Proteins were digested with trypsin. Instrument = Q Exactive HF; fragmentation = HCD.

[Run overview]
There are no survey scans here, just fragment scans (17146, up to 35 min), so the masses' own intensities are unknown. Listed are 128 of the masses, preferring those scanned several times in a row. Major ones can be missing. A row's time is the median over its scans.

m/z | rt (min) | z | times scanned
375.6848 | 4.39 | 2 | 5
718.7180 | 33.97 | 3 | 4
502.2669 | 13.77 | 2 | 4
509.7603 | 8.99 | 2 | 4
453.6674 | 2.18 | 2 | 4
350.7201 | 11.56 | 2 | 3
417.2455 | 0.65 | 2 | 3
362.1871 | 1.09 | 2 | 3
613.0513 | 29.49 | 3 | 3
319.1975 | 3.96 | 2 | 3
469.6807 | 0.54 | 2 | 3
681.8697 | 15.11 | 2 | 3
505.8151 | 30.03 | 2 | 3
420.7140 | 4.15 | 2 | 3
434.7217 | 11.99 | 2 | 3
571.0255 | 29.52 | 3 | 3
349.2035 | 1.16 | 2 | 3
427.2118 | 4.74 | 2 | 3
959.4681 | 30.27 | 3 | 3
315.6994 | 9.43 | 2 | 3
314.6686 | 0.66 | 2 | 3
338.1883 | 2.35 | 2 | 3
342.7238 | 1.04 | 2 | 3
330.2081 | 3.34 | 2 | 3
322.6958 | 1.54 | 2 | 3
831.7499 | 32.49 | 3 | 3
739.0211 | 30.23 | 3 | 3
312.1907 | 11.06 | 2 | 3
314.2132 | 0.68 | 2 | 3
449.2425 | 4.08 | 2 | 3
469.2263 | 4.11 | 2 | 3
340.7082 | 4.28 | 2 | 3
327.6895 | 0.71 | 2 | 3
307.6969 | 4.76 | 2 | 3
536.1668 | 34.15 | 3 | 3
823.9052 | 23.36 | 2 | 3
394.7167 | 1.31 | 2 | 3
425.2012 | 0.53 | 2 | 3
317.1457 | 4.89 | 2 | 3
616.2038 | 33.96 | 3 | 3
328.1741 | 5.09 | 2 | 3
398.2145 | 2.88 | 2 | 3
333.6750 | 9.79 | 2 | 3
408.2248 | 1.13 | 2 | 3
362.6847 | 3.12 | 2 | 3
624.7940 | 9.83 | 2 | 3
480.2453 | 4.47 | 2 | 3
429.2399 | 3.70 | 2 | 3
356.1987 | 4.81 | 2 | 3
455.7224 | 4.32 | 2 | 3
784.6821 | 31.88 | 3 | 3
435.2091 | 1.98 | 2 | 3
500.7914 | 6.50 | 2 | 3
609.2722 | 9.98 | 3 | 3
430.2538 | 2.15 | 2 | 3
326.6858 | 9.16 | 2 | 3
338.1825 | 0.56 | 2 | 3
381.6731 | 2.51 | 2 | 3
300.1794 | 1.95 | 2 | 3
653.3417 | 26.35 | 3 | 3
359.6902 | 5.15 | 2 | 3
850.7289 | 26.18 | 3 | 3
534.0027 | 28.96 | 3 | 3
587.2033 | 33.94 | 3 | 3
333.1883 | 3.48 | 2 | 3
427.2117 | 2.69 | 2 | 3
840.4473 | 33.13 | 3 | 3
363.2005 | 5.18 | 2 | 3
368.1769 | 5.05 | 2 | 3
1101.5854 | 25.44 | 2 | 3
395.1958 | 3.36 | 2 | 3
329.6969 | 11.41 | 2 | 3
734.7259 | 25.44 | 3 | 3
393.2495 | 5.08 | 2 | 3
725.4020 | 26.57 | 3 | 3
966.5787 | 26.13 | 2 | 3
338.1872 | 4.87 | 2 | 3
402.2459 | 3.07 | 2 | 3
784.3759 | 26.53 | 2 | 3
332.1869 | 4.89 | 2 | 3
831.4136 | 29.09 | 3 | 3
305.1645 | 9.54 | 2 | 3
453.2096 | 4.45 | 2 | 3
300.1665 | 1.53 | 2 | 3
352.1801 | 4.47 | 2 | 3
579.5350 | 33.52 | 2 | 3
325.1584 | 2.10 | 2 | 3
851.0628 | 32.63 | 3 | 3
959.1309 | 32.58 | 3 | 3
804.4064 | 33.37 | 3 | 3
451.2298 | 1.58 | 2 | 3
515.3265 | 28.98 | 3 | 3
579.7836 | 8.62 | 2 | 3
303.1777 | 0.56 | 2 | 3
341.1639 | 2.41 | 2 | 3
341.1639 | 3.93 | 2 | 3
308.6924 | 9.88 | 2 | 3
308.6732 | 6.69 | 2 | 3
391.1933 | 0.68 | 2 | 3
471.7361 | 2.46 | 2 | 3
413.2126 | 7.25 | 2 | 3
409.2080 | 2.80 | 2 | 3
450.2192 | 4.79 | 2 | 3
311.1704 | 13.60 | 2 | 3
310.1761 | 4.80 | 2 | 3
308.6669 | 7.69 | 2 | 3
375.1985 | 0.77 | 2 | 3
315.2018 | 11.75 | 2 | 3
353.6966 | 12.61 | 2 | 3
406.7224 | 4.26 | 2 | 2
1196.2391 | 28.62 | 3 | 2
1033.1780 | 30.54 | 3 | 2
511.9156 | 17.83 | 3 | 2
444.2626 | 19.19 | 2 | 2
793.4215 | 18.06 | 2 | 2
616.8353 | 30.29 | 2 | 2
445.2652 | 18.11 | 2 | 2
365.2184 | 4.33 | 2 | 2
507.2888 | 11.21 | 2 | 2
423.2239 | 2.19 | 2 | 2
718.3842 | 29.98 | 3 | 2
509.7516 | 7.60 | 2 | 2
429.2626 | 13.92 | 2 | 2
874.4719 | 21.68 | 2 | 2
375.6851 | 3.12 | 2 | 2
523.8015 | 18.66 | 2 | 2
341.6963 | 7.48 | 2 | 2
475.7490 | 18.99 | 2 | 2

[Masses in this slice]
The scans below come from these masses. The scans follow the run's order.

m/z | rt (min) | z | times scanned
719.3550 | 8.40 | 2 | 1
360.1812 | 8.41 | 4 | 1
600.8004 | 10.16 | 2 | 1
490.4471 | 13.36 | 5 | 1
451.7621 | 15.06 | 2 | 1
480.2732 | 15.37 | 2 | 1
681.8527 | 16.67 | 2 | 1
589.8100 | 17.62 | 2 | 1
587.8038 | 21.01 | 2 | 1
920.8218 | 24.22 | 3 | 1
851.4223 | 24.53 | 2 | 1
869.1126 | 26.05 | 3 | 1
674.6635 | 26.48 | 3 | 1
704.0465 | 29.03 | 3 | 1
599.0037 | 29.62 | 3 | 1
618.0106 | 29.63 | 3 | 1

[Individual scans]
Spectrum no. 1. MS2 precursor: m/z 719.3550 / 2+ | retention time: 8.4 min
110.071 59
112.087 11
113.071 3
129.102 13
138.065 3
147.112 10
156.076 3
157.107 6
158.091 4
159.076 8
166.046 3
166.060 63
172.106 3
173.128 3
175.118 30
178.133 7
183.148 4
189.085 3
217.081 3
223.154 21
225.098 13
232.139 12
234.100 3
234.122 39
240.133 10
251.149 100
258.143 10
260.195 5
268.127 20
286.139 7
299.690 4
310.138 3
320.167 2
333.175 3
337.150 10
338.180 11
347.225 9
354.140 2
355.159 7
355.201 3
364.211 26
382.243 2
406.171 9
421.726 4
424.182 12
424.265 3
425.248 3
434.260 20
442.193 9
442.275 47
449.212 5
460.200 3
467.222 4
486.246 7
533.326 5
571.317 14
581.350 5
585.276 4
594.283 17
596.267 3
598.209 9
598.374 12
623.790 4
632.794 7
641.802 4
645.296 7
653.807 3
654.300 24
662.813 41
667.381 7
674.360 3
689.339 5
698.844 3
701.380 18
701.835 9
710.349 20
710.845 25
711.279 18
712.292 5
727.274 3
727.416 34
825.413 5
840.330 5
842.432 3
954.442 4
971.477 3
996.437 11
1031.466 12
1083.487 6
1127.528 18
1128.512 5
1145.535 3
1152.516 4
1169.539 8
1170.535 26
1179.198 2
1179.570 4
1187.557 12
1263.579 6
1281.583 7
Match: IHSEEDERPIGR
Conf.: very strong, 99%
Identified fragments: 251.149 b2, 110.071 imm(H), 442.275 y4, 662.813 y11^2+, 727.416 y6, 175.118 y1, 364.211 y6^2+, 1170.535 y10-NH3, 710.845 p-NH3^2+, 654.300 y11-NH3^2+, 223.154 a2, 710.349 p-H2O^2+, 594.283 y10^2+, 225.098 HS internal, 598.374 y5, 1187.557 y10, 232.139 y2, 996.437 b8, 338.180 b3, 112.087 imm(R-NH3), 1169.539 y10-H2O, 486.246 y8^2+, 157.107 y1-H2O, 1263.579 b11, 840.330 b7, 825.413 y7-NH3, 581.350 y5-NH3, 449.212 b4-H2O, 585.276 y10-H2O^2+, 467.222 b4, 623.790 b11-NH3^2+, 158.091 y1-NH3, 421.726 y7^2+, 653.807 y11-H2O^2+, 596.267 b5, 971.477 y8, 217.081 SE internal, 424.265 y4-H2O, 425.248 y4-NH3, 189.085 SE-CO internal, 354.140 HSE internal, 320.167 b3-H2O

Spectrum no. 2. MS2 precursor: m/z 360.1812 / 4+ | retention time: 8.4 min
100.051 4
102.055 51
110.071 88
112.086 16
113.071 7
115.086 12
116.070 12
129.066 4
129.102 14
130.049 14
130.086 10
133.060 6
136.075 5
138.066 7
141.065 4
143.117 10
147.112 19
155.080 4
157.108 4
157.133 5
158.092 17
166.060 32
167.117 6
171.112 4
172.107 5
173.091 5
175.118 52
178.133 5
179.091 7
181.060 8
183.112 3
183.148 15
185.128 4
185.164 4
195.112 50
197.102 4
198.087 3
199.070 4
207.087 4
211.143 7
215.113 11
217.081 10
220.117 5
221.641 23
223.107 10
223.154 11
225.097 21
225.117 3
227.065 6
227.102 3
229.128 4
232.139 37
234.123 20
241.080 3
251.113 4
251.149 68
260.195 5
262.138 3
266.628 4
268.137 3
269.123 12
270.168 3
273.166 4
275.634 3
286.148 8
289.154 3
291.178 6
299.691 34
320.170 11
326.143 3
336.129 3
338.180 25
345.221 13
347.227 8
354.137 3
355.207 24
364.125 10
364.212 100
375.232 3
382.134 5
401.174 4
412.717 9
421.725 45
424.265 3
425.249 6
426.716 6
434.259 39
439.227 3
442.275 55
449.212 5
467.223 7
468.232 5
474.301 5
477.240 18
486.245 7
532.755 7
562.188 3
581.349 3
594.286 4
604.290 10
The same neutral mass as scan 1, at another charge and at about the same time. Shared peaks include scan 1's b4, y1, y2, y4, y6^2+, y7^2+, y8^2+ and y10^2+.
Match: IHSEEDERPIGR
Conf.: very strong, 99%
Identified fragments: 364.212 y6^2+, 110.071 imm(H), 251.149 b2, 442.275 y4, 175.118 y1, 102.055 imm(E), 421.725 y7^2+, 232.139 y2, 299.691 y5^2+, 338.180 b3, 355.207 y6-H2O^2+, 221.641 y4^2+, 225.097 HS internal, 477.240 y8-H2O^2+, 158.092 y1-NH3, 112.086 imm(R-NH3), 183.148 PI-CO internal, 345.221 y3, 320.170 b3-H2O, 215.113 y2-NH3, 223.154 a2, 143.117 IG-CO internal, 217.081 SE internal, 412.717 y7-H2O^2+, 286.148 ER internal, 211.143 PI internal, 486.245 y8^2+, 467.223 b4, 425.249 y4-NH3, 291.178 y5-NH3^2+, 449.212 b4-H2O, 199.070 SE-H2O internal, 207.087 HS-H2O internal, 197.102 HS-CO internal, 157.108 y1-H2O, 594.286 y10^2+, 171.112 IG internal, 401.174 DER internal, 439.227 a4, 268.137 ER-H2O internal, 336.129 HSE-H2O internal, 581.349 y5-NH3, 424.265 y4-H2O, 354.137 HSE internal

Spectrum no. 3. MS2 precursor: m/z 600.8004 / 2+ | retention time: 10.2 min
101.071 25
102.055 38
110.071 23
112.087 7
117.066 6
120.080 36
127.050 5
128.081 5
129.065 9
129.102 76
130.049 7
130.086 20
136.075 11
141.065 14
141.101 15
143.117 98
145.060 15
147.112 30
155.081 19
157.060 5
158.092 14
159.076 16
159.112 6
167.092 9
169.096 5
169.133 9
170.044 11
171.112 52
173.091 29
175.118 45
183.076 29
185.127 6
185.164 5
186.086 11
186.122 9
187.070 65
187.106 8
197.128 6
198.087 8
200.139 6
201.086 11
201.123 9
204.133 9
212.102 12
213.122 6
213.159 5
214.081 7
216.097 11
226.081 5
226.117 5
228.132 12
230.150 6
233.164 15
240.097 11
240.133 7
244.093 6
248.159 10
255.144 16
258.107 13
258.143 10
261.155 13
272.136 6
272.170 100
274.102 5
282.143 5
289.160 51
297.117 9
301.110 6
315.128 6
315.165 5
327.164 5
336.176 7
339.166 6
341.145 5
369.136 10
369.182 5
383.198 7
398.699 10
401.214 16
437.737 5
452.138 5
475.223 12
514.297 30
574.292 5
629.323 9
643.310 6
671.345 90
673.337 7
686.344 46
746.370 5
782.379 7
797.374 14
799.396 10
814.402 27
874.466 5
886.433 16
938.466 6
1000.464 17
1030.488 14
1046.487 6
Match: GLGSSQPVADNR
Conf.: very strong, 99%
Identified fragments: 143.117 a2, 671.345 y6, 171.112 b2, 289.160 y2, 175.118 y1, 101.071 imm(Q), 886.433 y8, 158.092 y1-NH3, 1030.488 y10, 475.223 y4, 228.132 b3, 799.396 y7, 258.143 LGS internal, 112.087 imm(R-NH3), 336.176 y6^2+, 240.133 LGS-H2O internal, 782.379 y7-NH3, 272.136 y2-NH3, 200.139 a3, 315.165 b4, 574.292 y5

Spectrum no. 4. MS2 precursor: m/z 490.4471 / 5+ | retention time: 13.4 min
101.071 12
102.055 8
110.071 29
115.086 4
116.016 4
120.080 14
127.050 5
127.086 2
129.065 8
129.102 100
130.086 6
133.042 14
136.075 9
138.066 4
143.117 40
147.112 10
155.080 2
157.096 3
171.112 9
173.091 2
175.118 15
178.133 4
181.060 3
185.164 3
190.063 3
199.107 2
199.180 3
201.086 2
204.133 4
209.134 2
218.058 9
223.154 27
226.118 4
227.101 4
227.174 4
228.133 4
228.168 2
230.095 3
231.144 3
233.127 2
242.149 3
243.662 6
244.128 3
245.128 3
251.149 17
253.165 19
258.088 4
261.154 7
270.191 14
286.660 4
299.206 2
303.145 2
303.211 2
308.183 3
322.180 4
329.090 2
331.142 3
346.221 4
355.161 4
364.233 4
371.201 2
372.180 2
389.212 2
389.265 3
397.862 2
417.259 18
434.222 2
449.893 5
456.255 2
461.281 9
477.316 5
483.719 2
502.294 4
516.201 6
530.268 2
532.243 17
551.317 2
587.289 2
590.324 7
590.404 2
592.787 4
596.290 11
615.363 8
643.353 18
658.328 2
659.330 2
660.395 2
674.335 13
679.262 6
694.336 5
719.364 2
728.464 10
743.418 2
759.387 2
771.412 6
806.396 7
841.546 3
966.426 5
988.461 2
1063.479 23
Match: IRFPEQC(+57.02)GIGVKPC(+57.02)SEEGTKR
Conf.: very strong, 99%
Identified fragments: 1063.479 y9, 253.165 b2-NH3, 643.353 b5, 417.259 b3, 532.243 y9^2+, 175.118 y1, 270.191 b2, 133.042 imm(C(cam)), 120.080 imm(F), 674.335 y12^2+, 101.071 imm(Q), 596.290 y10^2+, 461.281 y4, 615.363 a5, 102.055 imm(E), 590.324 y5, 806.396 y7, 771.412 b6, 449.893 y12^3+, 966.426 y8, 286.660 y5-H2O^2+, 355.161 y9^3+, 228.133 GIG internal, 322.180 b5^2+, 389.265 a3, 231.144 y4^2+, 331.142 C(+57.02)GI internal, 719.364 y6, 483.719 y8^2+, 530.268 RFPE internal, 303.211 y2, 397.862 y10^3+, 759.387 y14^2+, 743.418 a6, 988.461 b8, 127.086 b2-NH3^2+, 587.289 y10-H2O^2+, 209.134 b3^2+

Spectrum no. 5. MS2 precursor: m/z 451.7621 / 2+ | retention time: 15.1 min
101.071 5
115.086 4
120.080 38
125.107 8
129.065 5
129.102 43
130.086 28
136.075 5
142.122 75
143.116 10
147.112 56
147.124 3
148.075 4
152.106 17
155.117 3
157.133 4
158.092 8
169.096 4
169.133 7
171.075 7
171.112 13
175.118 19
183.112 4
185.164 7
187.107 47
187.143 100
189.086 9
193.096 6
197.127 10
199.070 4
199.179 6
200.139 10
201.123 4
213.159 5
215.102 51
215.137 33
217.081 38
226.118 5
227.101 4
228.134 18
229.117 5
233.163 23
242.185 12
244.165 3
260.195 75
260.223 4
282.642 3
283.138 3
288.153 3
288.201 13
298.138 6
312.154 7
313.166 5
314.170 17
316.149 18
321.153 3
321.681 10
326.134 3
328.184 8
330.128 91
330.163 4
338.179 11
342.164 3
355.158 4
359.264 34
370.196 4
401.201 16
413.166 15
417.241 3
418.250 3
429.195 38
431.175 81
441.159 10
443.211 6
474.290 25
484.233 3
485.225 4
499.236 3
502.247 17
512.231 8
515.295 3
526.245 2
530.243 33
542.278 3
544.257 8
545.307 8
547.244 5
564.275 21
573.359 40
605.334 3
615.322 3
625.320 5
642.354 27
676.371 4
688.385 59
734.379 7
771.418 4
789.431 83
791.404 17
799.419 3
Match: ITDVDVLK
Conf.: very strong, 99%
Identified fragments: 187.143 a2, 330.128 DVD internal, 789.431 y7, 431.175 TDVD internal, 260.195 y2, 688.385 y6, 147.112 y1, 129.102 y1-H2O, 573.359 y5, 429.195 DVDV internal, 359.264 y3, 215.137 b2, 130.086 y1-NH3, 474.290 y4, 316.149 TDV internal, 314.170 VDV internal, 242.185 y2-H2O, 197.127 b2-H2O, 544.257 b5, 328.184 DVL internal, 312.154 b3-H2O, 298.138 TDV-H2O internal, 625.320 b6-H2O, 330.163 b3, 771.418 y7-H2O, 526.245 b5-H2O

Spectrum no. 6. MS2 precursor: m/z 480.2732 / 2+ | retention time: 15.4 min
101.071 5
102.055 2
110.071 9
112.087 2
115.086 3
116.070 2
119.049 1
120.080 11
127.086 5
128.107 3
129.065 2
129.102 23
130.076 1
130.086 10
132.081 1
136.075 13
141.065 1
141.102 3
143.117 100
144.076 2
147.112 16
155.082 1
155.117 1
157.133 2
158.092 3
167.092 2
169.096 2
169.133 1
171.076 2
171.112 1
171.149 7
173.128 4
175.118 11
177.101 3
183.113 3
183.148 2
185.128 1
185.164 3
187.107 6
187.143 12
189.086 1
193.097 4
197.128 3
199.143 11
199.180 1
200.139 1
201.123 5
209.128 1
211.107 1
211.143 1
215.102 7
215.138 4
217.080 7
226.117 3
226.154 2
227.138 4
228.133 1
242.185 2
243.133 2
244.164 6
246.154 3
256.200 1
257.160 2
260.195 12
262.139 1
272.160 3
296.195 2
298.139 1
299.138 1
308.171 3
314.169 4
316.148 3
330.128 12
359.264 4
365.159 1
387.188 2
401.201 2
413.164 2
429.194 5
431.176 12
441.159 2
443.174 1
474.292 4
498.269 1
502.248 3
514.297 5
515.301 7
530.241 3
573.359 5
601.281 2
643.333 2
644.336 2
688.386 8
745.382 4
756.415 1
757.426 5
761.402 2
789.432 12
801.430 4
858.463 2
Compared with scan 5, the neutral mass is about 57.02 Da heavier. Shared peaks include scan 5's y1, y2, y3, y4, y5, y6 and y7. Shifted by that mass: scan 5's b2 to 272.160, b3 to 387.188, b5 to 601.281.
Match: (+57.02)-ITDVDVLK
Conf.: strong, 90%
Identified fragments: 143.117 a1, 129.102 y1-H2O, 147.112 y1, 330.128 DVD internal, 260.195 y2, 431.176 TDVD internal, 789.432 y7, 130.086 y1-NH3, 688.386 y6, 244.164 a2, 429.194 DVDV internal, 573.359 y5, 359.264 y3, 474.292 y4, 314.169 VDV internal, 272.160 b2, 316.148 TDV internal, 242.185 y2-H2O, 387.188 b3, 601.281 b5, 171.112 b1, 298.139 TDV-H2O internal

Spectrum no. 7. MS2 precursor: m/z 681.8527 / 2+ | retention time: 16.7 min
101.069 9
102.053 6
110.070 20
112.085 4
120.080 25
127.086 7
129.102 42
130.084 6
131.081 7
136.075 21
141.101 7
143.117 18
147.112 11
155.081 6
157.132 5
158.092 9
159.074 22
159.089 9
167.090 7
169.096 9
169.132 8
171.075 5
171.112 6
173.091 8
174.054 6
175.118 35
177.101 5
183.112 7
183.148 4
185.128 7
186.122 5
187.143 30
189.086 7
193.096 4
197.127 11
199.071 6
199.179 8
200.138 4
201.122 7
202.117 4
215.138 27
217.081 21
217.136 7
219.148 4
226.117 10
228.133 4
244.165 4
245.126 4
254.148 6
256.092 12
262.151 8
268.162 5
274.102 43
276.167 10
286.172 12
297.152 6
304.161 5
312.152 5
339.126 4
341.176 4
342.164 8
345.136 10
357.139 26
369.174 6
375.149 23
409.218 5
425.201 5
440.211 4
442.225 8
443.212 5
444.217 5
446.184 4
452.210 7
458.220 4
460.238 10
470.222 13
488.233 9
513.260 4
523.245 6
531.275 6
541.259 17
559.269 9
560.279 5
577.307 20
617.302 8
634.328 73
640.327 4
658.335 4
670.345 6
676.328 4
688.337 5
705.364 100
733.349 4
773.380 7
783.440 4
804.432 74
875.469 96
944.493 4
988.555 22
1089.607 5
Match: TGDTLAVAGPAFSR
Conf.: very strong, 99%
Identified fragments: 705.364 y7, 875.469 y9, 804.432 y8, 634.328 y6, 274.102 b3, 175.118 y1, 187.143 TL-CO internal, 215.138 TL internal, 357.139 b4-H2O, 120.080 imm(F), 375.149 b4, 159.074 b2, 988.555 y10, 217.081 DT internal, 577.307 y5, 143.117 AV-CO internal, 541.259 b6-H2O, 470.222 b5-H2O, 286.172 TLA internal, 256.092 b3-H2O, 197.127 TL-H2O internal, 460.238 a5, 226.117 AGP internal, 559.269 b6, 158.092 y1-NH3, 169.096 PA internal, 488.233 b5, 617.302 y6-NH3, 262.151 y2, 127.086 GP-CO internal, 189.086 DT-CO internal, 185.128 LA internal, 141.101 PA-CO internal, 131.081 a2, 171.112 AV internal, 199.071 DT-H2O internal, 155.081 GP internal, 297.152 AGPA internal, 531.275 a6, 560.279 y5-NH3, 157.132 LA-CO internal, 268.162 TLA-H2O internal, 688.337 y7-NH3, 409.218 y3, 1089.607 y11, 112.085 imm(R-NH3), 245.126 y2-NH3, 228.133 VAG internal, 658.335 b7, 640.327 b7-H2O

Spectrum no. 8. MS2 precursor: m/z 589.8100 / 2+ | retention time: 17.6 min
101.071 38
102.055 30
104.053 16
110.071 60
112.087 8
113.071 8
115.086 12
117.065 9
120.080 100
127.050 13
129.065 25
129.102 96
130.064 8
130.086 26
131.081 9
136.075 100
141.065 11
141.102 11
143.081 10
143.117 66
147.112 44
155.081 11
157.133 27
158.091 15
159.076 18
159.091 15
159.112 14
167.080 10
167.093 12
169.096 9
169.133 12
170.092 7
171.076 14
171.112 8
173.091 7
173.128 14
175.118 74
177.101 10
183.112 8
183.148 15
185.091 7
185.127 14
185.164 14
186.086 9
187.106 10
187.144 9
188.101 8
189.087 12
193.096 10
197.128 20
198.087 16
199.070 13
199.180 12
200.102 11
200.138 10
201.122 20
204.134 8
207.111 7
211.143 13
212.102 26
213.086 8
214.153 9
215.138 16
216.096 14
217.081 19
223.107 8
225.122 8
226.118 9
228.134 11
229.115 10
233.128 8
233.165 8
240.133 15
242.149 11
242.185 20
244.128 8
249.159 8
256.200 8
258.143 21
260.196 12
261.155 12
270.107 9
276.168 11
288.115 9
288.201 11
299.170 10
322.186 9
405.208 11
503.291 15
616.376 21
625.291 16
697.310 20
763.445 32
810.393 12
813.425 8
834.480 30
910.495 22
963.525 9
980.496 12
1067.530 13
Match: GASEAFINTLR
Conf.: very strong, 99%
Identified fragments: 120.080 imm(F), 175.118 y1, 101.071 a2, 763.445 y6, 102.055 imm(E), 834.480 y7, 129.065 b2, 616.376 y5, 198.087 b3-H2O, 503.291 y4, 158.091 y1-NH3, 216.096 b3, 288.201 y2, 963.525 y8, 112.087 imm(R-NH3), 188.101 a3

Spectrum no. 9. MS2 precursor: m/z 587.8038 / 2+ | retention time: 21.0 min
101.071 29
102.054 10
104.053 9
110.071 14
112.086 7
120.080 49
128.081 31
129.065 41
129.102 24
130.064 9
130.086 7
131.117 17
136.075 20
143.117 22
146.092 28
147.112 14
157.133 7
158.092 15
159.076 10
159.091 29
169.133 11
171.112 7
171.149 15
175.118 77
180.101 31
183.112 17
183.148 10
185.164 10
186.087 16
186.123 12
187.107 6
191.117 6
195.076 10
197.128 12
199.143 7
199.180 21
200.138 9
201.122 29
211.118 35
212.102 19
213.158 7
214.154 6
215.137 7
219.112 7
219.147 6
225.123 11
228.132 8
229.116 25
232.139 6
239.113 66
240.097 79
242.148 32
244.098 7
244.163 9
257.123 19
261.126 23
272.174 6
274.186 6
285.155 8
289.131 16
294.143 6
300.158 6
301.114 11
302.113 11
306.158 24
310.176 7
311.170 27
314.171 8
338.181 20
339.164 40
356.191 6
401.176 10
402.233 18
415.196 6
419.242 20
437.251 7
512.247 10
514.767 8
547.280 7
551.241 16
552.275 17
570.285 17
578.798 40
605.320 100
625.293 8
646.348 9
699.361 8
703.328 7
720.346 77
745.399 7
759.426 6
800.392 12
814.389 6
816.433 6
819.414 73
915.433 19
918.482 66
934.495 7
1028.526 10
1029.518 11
Match: QQVVDWLMR
Conf.: very strong, 99%
Identified fragments: 605.320 y4, 240.097 b2-NH3, 175.118 y1, 720.346 y5, 819.414 y6, 918.482 y7, 239.113 b2-H2O, 578.798 p-H2O^2+, 339.164 b3-NH3, 101.071 a1, 159.091 imm(W), 306.158 y2, 419.242 y3, 338.181 b3-H2O, 257.123 b2, 552.275 b5-H2O, 570.285 b5, 289.131 y2-NH3, 171.149 VV-CO internal, 158.092 y1-NH3, 302.113 DW internal, 1029.518 y8-NH3, 1028.526 y8-H2O, 200.138 QV-CO internal, 104.053 imm(M), 514.767 y8-H2O^2+, 228.132 QV internal, 314.171 VVD internal, 112.086 imm(R-NH3), 199.143 VV internal, 437.251 b4-H2O, 356.191 b3, 415.196 DWL internal

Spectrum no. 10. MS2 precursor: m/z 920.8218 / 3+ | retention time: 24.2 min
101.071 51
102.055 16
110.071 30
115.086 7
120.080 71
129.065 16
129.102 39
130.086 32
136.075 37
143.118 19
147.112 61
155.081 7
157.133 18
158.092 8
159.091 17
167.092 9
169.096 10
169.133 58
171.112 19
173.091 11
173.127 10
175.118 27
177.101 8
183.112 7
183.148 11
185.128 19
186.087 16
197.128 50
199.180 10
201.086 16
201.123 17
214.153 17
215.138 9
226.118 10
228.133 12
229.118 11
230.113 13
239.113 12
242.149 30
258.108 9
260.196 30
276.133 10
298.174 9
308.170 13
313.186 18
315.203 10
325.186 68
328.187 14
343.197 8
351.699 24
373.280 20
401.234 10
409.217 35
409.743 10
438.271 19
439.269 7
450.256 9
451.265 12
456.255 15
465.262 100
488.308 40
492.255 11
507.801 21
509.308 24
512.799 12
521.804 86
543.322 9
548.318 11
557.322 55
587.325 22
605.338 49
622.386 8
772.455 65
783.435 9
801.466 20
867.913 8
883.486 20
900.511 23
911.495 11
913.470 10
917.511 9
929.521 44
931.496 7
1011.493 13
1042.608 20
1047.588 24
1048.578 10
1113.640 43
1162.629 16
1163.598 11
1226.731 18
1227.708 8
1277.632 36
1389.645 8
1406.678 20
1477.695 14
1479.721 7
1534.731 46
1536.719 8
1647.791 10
Match: LGHTPVPVQLAIGAEDDFQGQVDLIK
Conf.: very strong, 99%
Identified fragments: 465.262 b9^2+, 521.804 b10^2+, 120.080 imm(F), 325.186 PVQ internal, 772.455 y7, 147.112 y1, 169.133 PV-CO internal, 557.322 b11^2+, 101.071 imm(Q), 197.128 PV internal, 605.338 b6, 1534.731 y14, 929.521 b9, 1113.640 b11, 488.308 y4, 129.102 y1-H2O, 1277.632 y11, 409.217 b4, 130.086 y1-NH3, 242.149 QL internal, 260.196 y2, 110.071 imm(H), 351.699 b7^2+, 509.308 PVQLA internal, 1047.588 y9, 900.511 y8, 587.325 b6-H2O, 1042.608 b10, 801.466 b8, 883.486 y8-NH3, 1406.678 y12, 373.280 y3, 438.271 PVQL internal, 143.118 a2, 185.128 LA internal, 171.112 b2, 313.186 QLA internal, 1226.731 b12, 157.133 LA-CO internal, 201.123 DL-CO internal, 214.153 QL-CO internal, 102.055 imm(E), 129.065 GA internal, 201.086 AE internal, 186.087 QG internal, 456.255 b9-H2O^2+, 328.187 VDL internal, 1477.695 y13, 308.170 b3, 239.113 HT internal, 512.799 b10-H2O^2+, 228.133 VQ internal, 548.318 b11-H2O^2+, 229.118 DL internal, 173.091 AE-CO internal, 911.495 b9-H2O, 276.133 FQ internal, 401.234 b8^2+, 258.108 GAE internal, 298.174 TPV internal, 1389.645 y12-NH3, 622.386 PVQLAI internal, 158.092 QG-CO internal

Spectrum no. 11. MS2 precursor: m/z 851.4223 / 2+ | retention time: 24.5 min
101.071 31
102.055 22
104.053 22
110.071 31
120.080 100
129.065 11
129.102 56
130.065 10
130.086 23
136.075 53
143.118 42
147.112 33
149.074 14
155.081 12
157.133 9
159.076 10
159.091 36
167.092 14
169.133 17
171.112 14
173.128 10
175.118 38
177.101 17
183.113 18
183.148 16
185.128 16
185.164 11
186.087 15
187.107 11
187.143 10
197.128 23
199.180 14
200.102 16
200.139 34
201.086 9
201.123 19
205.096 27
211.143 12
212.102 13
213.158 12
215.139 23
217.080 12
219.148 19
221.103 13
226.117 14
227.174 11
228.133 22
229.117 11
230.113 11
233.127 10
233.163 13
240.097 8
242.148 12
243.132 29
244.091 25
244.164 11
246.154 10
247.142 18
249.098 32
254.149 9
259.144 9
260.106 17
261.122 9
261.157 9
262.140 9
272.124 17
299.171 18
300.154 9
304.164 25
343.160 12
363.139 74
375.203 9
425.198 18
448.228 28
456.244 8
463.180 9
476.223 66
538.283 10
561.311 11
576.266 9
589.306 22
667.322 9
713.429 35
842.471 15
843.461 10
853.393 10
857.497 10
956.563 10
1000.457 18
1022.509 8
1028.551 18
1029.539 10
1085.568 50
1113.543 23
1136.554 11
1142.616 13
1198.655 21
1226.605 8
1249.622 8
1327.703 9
Match: (-17.03)-QHNLIIFADEIYDK
Conf.: very strong, 99%
Identified fragments: 120.080 imm(F), 363.139 b3, 476.223 b4, 129.102 y1-H2O, 136.075 imm(Y), 147.112 y1, 249.098 b2, 101.071 imm(Q), 110.071 imm(H), 448.228 a4, 130.086 y1-NH3, 1113.543 y9, 589.306 b5, 102.055 imm(E), 425.198 y3, 1000.457 y8, 221.103 a2, 561.311 a5, 853.393 y7, 538.283 y4, 262.140 y2, 667.322 y5, 463.180 FADE internal
Apparently also in the isolation window: GFVAQLGWEPLLNTR, 2+, precursor 850.96. Ions: 175.118 y1, 205.096 b2, 304.164 b3, 375.203 b4, 713.429 y6, 842.471 y7, 1028.551 y8, 1085.568 y9, 1198.655 y10

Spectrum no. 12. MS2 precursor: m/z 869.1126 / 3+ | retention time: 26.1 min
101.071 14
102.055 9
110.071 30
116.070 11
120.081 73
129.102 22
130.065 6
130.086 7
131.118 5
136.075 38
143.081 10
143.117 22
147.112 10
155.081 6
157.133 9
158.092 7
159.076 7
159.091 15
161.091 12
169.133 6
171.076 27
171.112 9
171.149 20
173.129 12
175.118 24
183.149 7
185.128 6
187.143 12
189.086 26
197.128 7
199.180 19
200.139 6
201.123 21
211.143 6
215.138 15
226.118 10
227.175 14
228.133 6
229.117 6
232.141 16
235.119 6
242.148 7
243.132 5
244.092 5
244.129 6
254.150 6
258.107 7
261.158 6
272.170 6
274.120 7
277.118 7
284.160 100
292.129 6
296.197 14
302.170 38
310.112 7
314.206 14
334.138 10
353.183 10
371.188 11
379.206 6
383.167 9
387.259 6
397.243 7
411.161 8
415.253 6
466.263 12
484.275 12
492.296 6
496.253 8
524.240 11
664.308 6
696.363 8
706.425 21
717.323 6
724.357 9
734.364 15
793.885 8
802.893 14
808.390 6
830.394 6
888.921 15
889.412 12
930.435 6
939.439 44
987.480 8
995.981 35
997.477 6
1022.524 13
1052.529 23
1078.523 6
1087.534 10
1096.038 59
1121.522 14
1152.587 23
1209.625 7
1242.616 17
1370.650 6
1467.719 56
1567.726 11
Match: STLLSLITGDHPQGYSNDLTLFGR
Conf.: very strong, 99%
Identified fragments: 284.160 b3-H2O, 120.081 imm(F), 1096.038 y20^2+, 1467.719 y13, 939.439 y17^2+, 302.170 b3, 136.075 imm(Y), 995.981 y18^2+, 110.071 imm(H), 171.076 b2-H2O, 189.086 b2, 175.118 y1, 1152.587 y21^2+, 1052.529 y19^2+, 706.425 y6, 201.123 LS internal, 199.180 LL-CO internal, 1242.616 y11, 232.141 y2, 888.921 y16^2+, 734.364 y13^2+, 215.138 TL internal, 101.071 imm(Q), 314.206 LLS internal, 802.893 y14^2+, 296.197 LLS-H2O internal, 227.175 LL internal, 1022.524 y9, 173.129 LS-CO internal, 484.275 b5-H2O, 187.143 TL-CO internal, 161.091 a2, 1087.534 y20-NH3^2+, 226.118 PQ internal, 793.885 y14-H2O^2+, 987.480 y18-NH3^2+, 411.161 TGDH internal, 197.128 TL-H2O internal, 397.243 b4-H2O, 159.076 TG internal, 310.112 GDH internal, 158.092 y1-NH3, 261.158 LF internal, 379.206 y3, 229.117 DL internal, 1370.650 y12, 415.253 b4, 235.119 HP internal, 930.435 y17-H2O^2+, 492.296 y4, 387.259 a4

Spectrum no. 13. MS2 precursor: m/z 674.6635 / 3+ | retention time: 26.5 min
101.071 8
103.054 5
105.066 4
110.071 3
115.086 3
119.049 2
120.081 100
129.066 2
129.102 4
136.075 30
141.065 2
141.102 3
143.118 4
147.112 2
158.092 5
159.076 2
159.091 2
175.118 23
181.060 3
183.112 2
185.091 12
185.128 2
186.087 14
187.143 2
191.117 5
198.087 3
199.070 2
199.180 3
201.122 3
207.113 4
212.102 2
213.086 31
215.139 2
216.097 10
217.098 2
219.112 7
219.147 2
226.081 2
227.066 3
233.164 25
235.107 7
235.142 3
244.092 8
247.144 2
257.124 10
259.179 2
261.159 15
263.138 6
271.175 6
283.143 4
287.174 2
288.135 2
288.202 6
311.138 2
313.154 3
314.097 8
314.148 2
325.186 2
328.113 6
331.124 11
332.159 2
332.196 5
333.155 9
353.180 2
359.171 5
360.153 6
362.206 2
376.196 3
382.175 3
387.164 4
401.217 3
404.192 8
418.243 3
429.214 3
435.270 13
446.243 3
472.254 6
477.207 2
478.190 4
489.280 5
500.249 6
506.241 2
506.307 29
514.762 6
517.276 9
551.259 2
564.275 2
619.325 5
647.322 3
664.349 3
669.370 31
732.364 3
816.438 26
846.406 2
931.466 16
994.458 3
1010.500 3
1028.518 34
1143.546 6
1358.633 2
Match: LFANAFSQDPDFYAFIR
Conf.: very strong, 99%
Identified fragments: 120.081 imm(F), 1028.518 y8, 213.086 DP internal, 669.370 y5, 136.075 imm(Y), 506.307 y4, 816.438 y6, 233.164 a2, 175.118 y1, 931.466 y7, 261.159 b2, 186.087 AN internal, 435.270 y3, 185.091 DP-CO internal, 331.124 SQD internal, 257.124 ANA internal, 216.097 SQ internal, 333.155 FAN internal, 517.276 b5, 244.092 QD internal, 101.071 imm(Q), 404.192 FANA internal, 219.112 FA internal, 235.107 FS internal, 500.249 b5-NH3, 514.762 y8^2+, 360.153 PDF internal, 288.202 y2, 1143.546 y9, 328.113 DPD internal, 271.175 y2-NH3, 191.117 FA-CO internal, 158.092 y1-NH3, 489.280 y4-NH3, 332.196 b3, 207.113 FS-CO internal, 283.143 FY-CO internal, 478.190 FSQD internal, 446.243 b4, 429.214 b4-NH3, 647.322 b6-NH3, 664.349 b6, 418.243 y3-NH3, 198.087 SQ-H2O internal, 1010.500 y8-H2O, 382.175 FYA internal, 994.458 b9, 217.098 FS-H2O internal, 1358.633 y11, 311.138 FY internal

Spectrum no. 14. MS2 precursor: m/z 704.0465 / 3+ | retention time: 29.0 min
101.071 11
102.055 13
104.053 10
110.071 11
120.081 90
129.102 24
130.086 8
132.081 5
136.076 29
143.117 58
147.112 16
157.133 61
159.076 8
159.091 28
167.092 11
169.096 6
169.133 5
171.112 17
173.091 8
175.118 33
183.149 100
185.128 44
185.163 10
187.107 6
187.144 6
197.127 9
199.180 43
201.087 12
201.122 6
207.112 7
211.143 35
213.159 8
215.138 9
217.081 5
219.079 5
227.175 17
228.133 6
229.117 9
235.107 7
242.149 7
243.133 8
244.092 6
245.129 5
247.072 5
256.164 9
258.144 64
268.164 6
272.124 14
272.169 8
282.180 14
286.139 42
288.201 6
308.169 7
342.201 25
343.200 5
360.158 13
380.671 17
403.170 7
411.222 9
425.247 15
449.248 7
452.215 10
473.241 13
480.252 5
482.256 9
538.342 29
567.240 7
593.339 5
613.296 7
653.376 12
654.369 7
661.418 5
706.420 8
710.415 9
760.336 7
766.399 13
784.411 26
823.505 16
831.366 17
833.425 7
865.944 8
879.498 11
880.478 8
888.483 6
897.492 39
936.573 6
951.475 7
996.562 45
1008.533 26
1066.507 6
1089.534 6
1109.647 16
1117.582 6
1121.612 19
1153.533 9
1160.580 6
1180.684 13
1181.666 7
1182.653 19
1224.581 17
Match: AVPIAEAMM(+15.99)AIVLMDHLLR
Conf.: weak, 55%
Other possibilities: AVPIAEAM(+15.99)MAIVLMDHLLR, weak, 45%
The doubt is over which residue is modified.
Identified fragments, assuming the first: 143.117 a2, 996.562 y8, 897.492 y7, 175.118 y1, 538.342 y4, 784.411 y6, 171.112 b2, 1109.647 y9, 272.124 AEA internal, 282.180 PIA internal, 102.055 imm(E), 1180.684 y10, 766.399 y6-H2O, 360.158 LMD internal, 653.376 y5, 110.071 imm(H), 104.053 imm(M), 482.256 PIAEA internal, 411.222 PIAE internal, 880.478 y7-NH3, 613.296 PIAEAM internal, 449.248 y7^2+, 268.164 b3, 288.201 y2

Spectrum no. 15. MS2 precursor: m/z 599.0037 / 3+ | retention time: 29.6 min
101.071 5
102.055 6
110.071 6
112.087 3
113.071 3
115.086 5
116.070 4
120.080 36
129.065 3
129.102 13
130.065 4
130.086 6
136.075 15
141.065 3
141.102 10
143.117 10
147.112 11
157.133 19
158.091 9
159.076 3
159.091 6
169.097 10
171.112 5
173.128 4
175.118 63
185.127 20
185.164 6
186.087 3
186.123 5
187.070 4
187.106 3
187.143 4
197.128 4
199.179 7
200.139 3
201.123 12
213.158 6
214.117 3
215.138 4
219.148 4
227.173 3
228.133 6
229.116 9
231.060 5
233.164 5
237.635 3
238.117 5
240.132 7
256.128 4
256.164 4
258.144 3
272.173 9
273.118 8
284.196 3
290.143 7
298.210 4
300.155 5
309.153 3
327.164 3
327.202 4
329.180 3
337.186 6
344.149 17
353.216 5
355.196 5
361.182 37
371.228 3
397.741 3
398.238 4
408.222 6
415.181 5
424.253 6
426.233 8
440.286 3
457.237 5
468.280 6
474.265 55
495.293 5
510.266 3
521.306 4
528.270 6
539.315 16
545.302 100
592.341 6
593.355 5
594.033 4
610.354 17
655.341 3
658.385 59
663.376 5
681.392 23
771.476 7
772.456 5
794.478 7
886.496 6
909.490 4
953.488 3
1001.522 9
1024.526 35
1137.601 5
Match: APASVLAALDDLLAIADR
Conf.: very strong, 99%
Identified fragments: 545.302 y5, 175.118 y1, 658.385 y6, 474.265 y4, 361.182 y3, 1024.526 b11, 681.392 b8, 185.127 LA internal, 157.133 LA-CO internal, 610.354 b7, 539.315 b6, 201.123 LD-CO internal, 141.102 a2, 169.097 b2, 1001.522 y9, 158.091 y1-NH3, 229.116 LD internal, 273.118 y2-NH3, 426.233 b5, 771.476 y7, 290.143 y2, 240.132 b3, 794.478 b9, 199.179 LL-CO internal, 592.341 b7-H2O, 185.164 VL-CO internal, 468.280 PASVL internal, 408.222 b5-H2O, 528.270 y5-NH3, 886.496 y8, 213.158 VL internal, 663.376 b8-H2O, 355.196 PASV internal, 238.117 PAS-H2O internal, 1137.601 b12, 415.181 ALDD internal, 457.237 y4-NH3, 231.060 DD internal, 300.155 ALD internal, 521.306 b6-H2O, 256.128 PAS internal, 187.070 AD internal, 398.238 a5, 256.164 LAA internal, 298.210 LLA internal, 309.153 b4-H2O, 227.173 LL internal, 327.164 b4, 258.144 ASV internal, 141.065 AS-H2O internal, 159.076 AS internal, 237.635 y4^2+, 112.087 imm(R-NH3), 284.196 VLA internal, 187.106 SV internal, 371.228 ASVL internal

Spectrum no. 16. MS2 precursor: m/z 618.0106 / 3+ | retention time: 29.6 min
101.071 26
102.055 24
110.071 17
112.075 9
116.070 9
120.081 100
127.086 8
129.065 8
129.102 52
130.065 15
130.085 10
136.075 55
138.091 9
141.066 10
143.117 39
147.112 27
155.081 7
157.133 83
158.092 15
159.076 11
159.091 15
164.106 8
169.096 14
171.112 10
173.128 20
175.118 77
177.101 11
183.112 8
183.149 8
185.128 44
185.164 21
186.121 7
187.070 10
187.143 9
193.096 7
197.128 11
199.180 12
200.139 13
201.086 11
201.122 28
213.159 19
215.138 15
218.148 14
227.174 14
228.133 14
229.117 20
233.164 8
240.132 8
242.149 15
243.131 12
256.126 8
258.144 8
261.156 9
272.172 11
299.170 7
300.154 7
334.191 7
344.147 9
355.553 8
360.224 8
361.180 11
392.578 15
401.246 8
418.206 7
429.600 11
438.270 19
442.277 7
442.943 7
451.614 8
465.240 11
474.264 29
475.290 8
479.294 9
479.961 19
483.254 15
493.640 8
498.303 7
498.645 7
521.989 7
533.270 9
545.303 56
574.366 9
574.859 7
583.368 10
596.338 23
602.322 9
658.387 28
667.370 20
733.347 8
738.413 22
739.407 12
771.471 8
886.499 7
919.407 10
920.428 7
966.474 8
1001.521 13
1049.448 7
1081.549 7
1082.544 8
Match: no confident match

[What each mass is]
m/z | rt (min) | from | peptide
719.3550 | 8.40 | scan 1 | IHSEEDERPIGR
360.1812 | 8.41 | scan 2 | IHSEEDERPIGR
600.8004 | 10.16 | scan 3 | GLGSSQPVADNR
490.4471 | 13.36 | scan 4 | IRFPEQC(+57.02)GIGVKPC(+57.02)SEEGTKR
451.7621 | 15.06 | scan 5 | ITDVDVLK
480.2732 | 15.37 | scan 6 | (+57.02)-ITDVDVLK
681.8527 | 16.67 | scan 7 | TGDTLAVAGPAFSR
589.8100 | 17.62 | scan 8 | GASEAFINTLR
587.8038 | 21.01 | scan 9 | QQVVDWLMR
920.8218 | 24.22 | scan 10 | LGHTPVPVQLAIGAEDDFQGQVDLIK
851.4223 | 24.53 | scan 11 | (-17.03)-QHNLIIFADEIYDK
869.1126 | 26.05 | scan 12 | STLLSLITGDHPQGYSNDLTLFGR
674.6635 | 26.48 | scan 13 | LFANAFSQDPDFYAFIR
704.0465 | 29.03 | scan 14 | AVPIAEAMM(+15.99)AIVLMDHLLR (site uncertain)
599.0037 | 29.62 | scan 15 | APASVLAALDDLLAIADR
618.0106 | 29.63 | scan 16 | unknown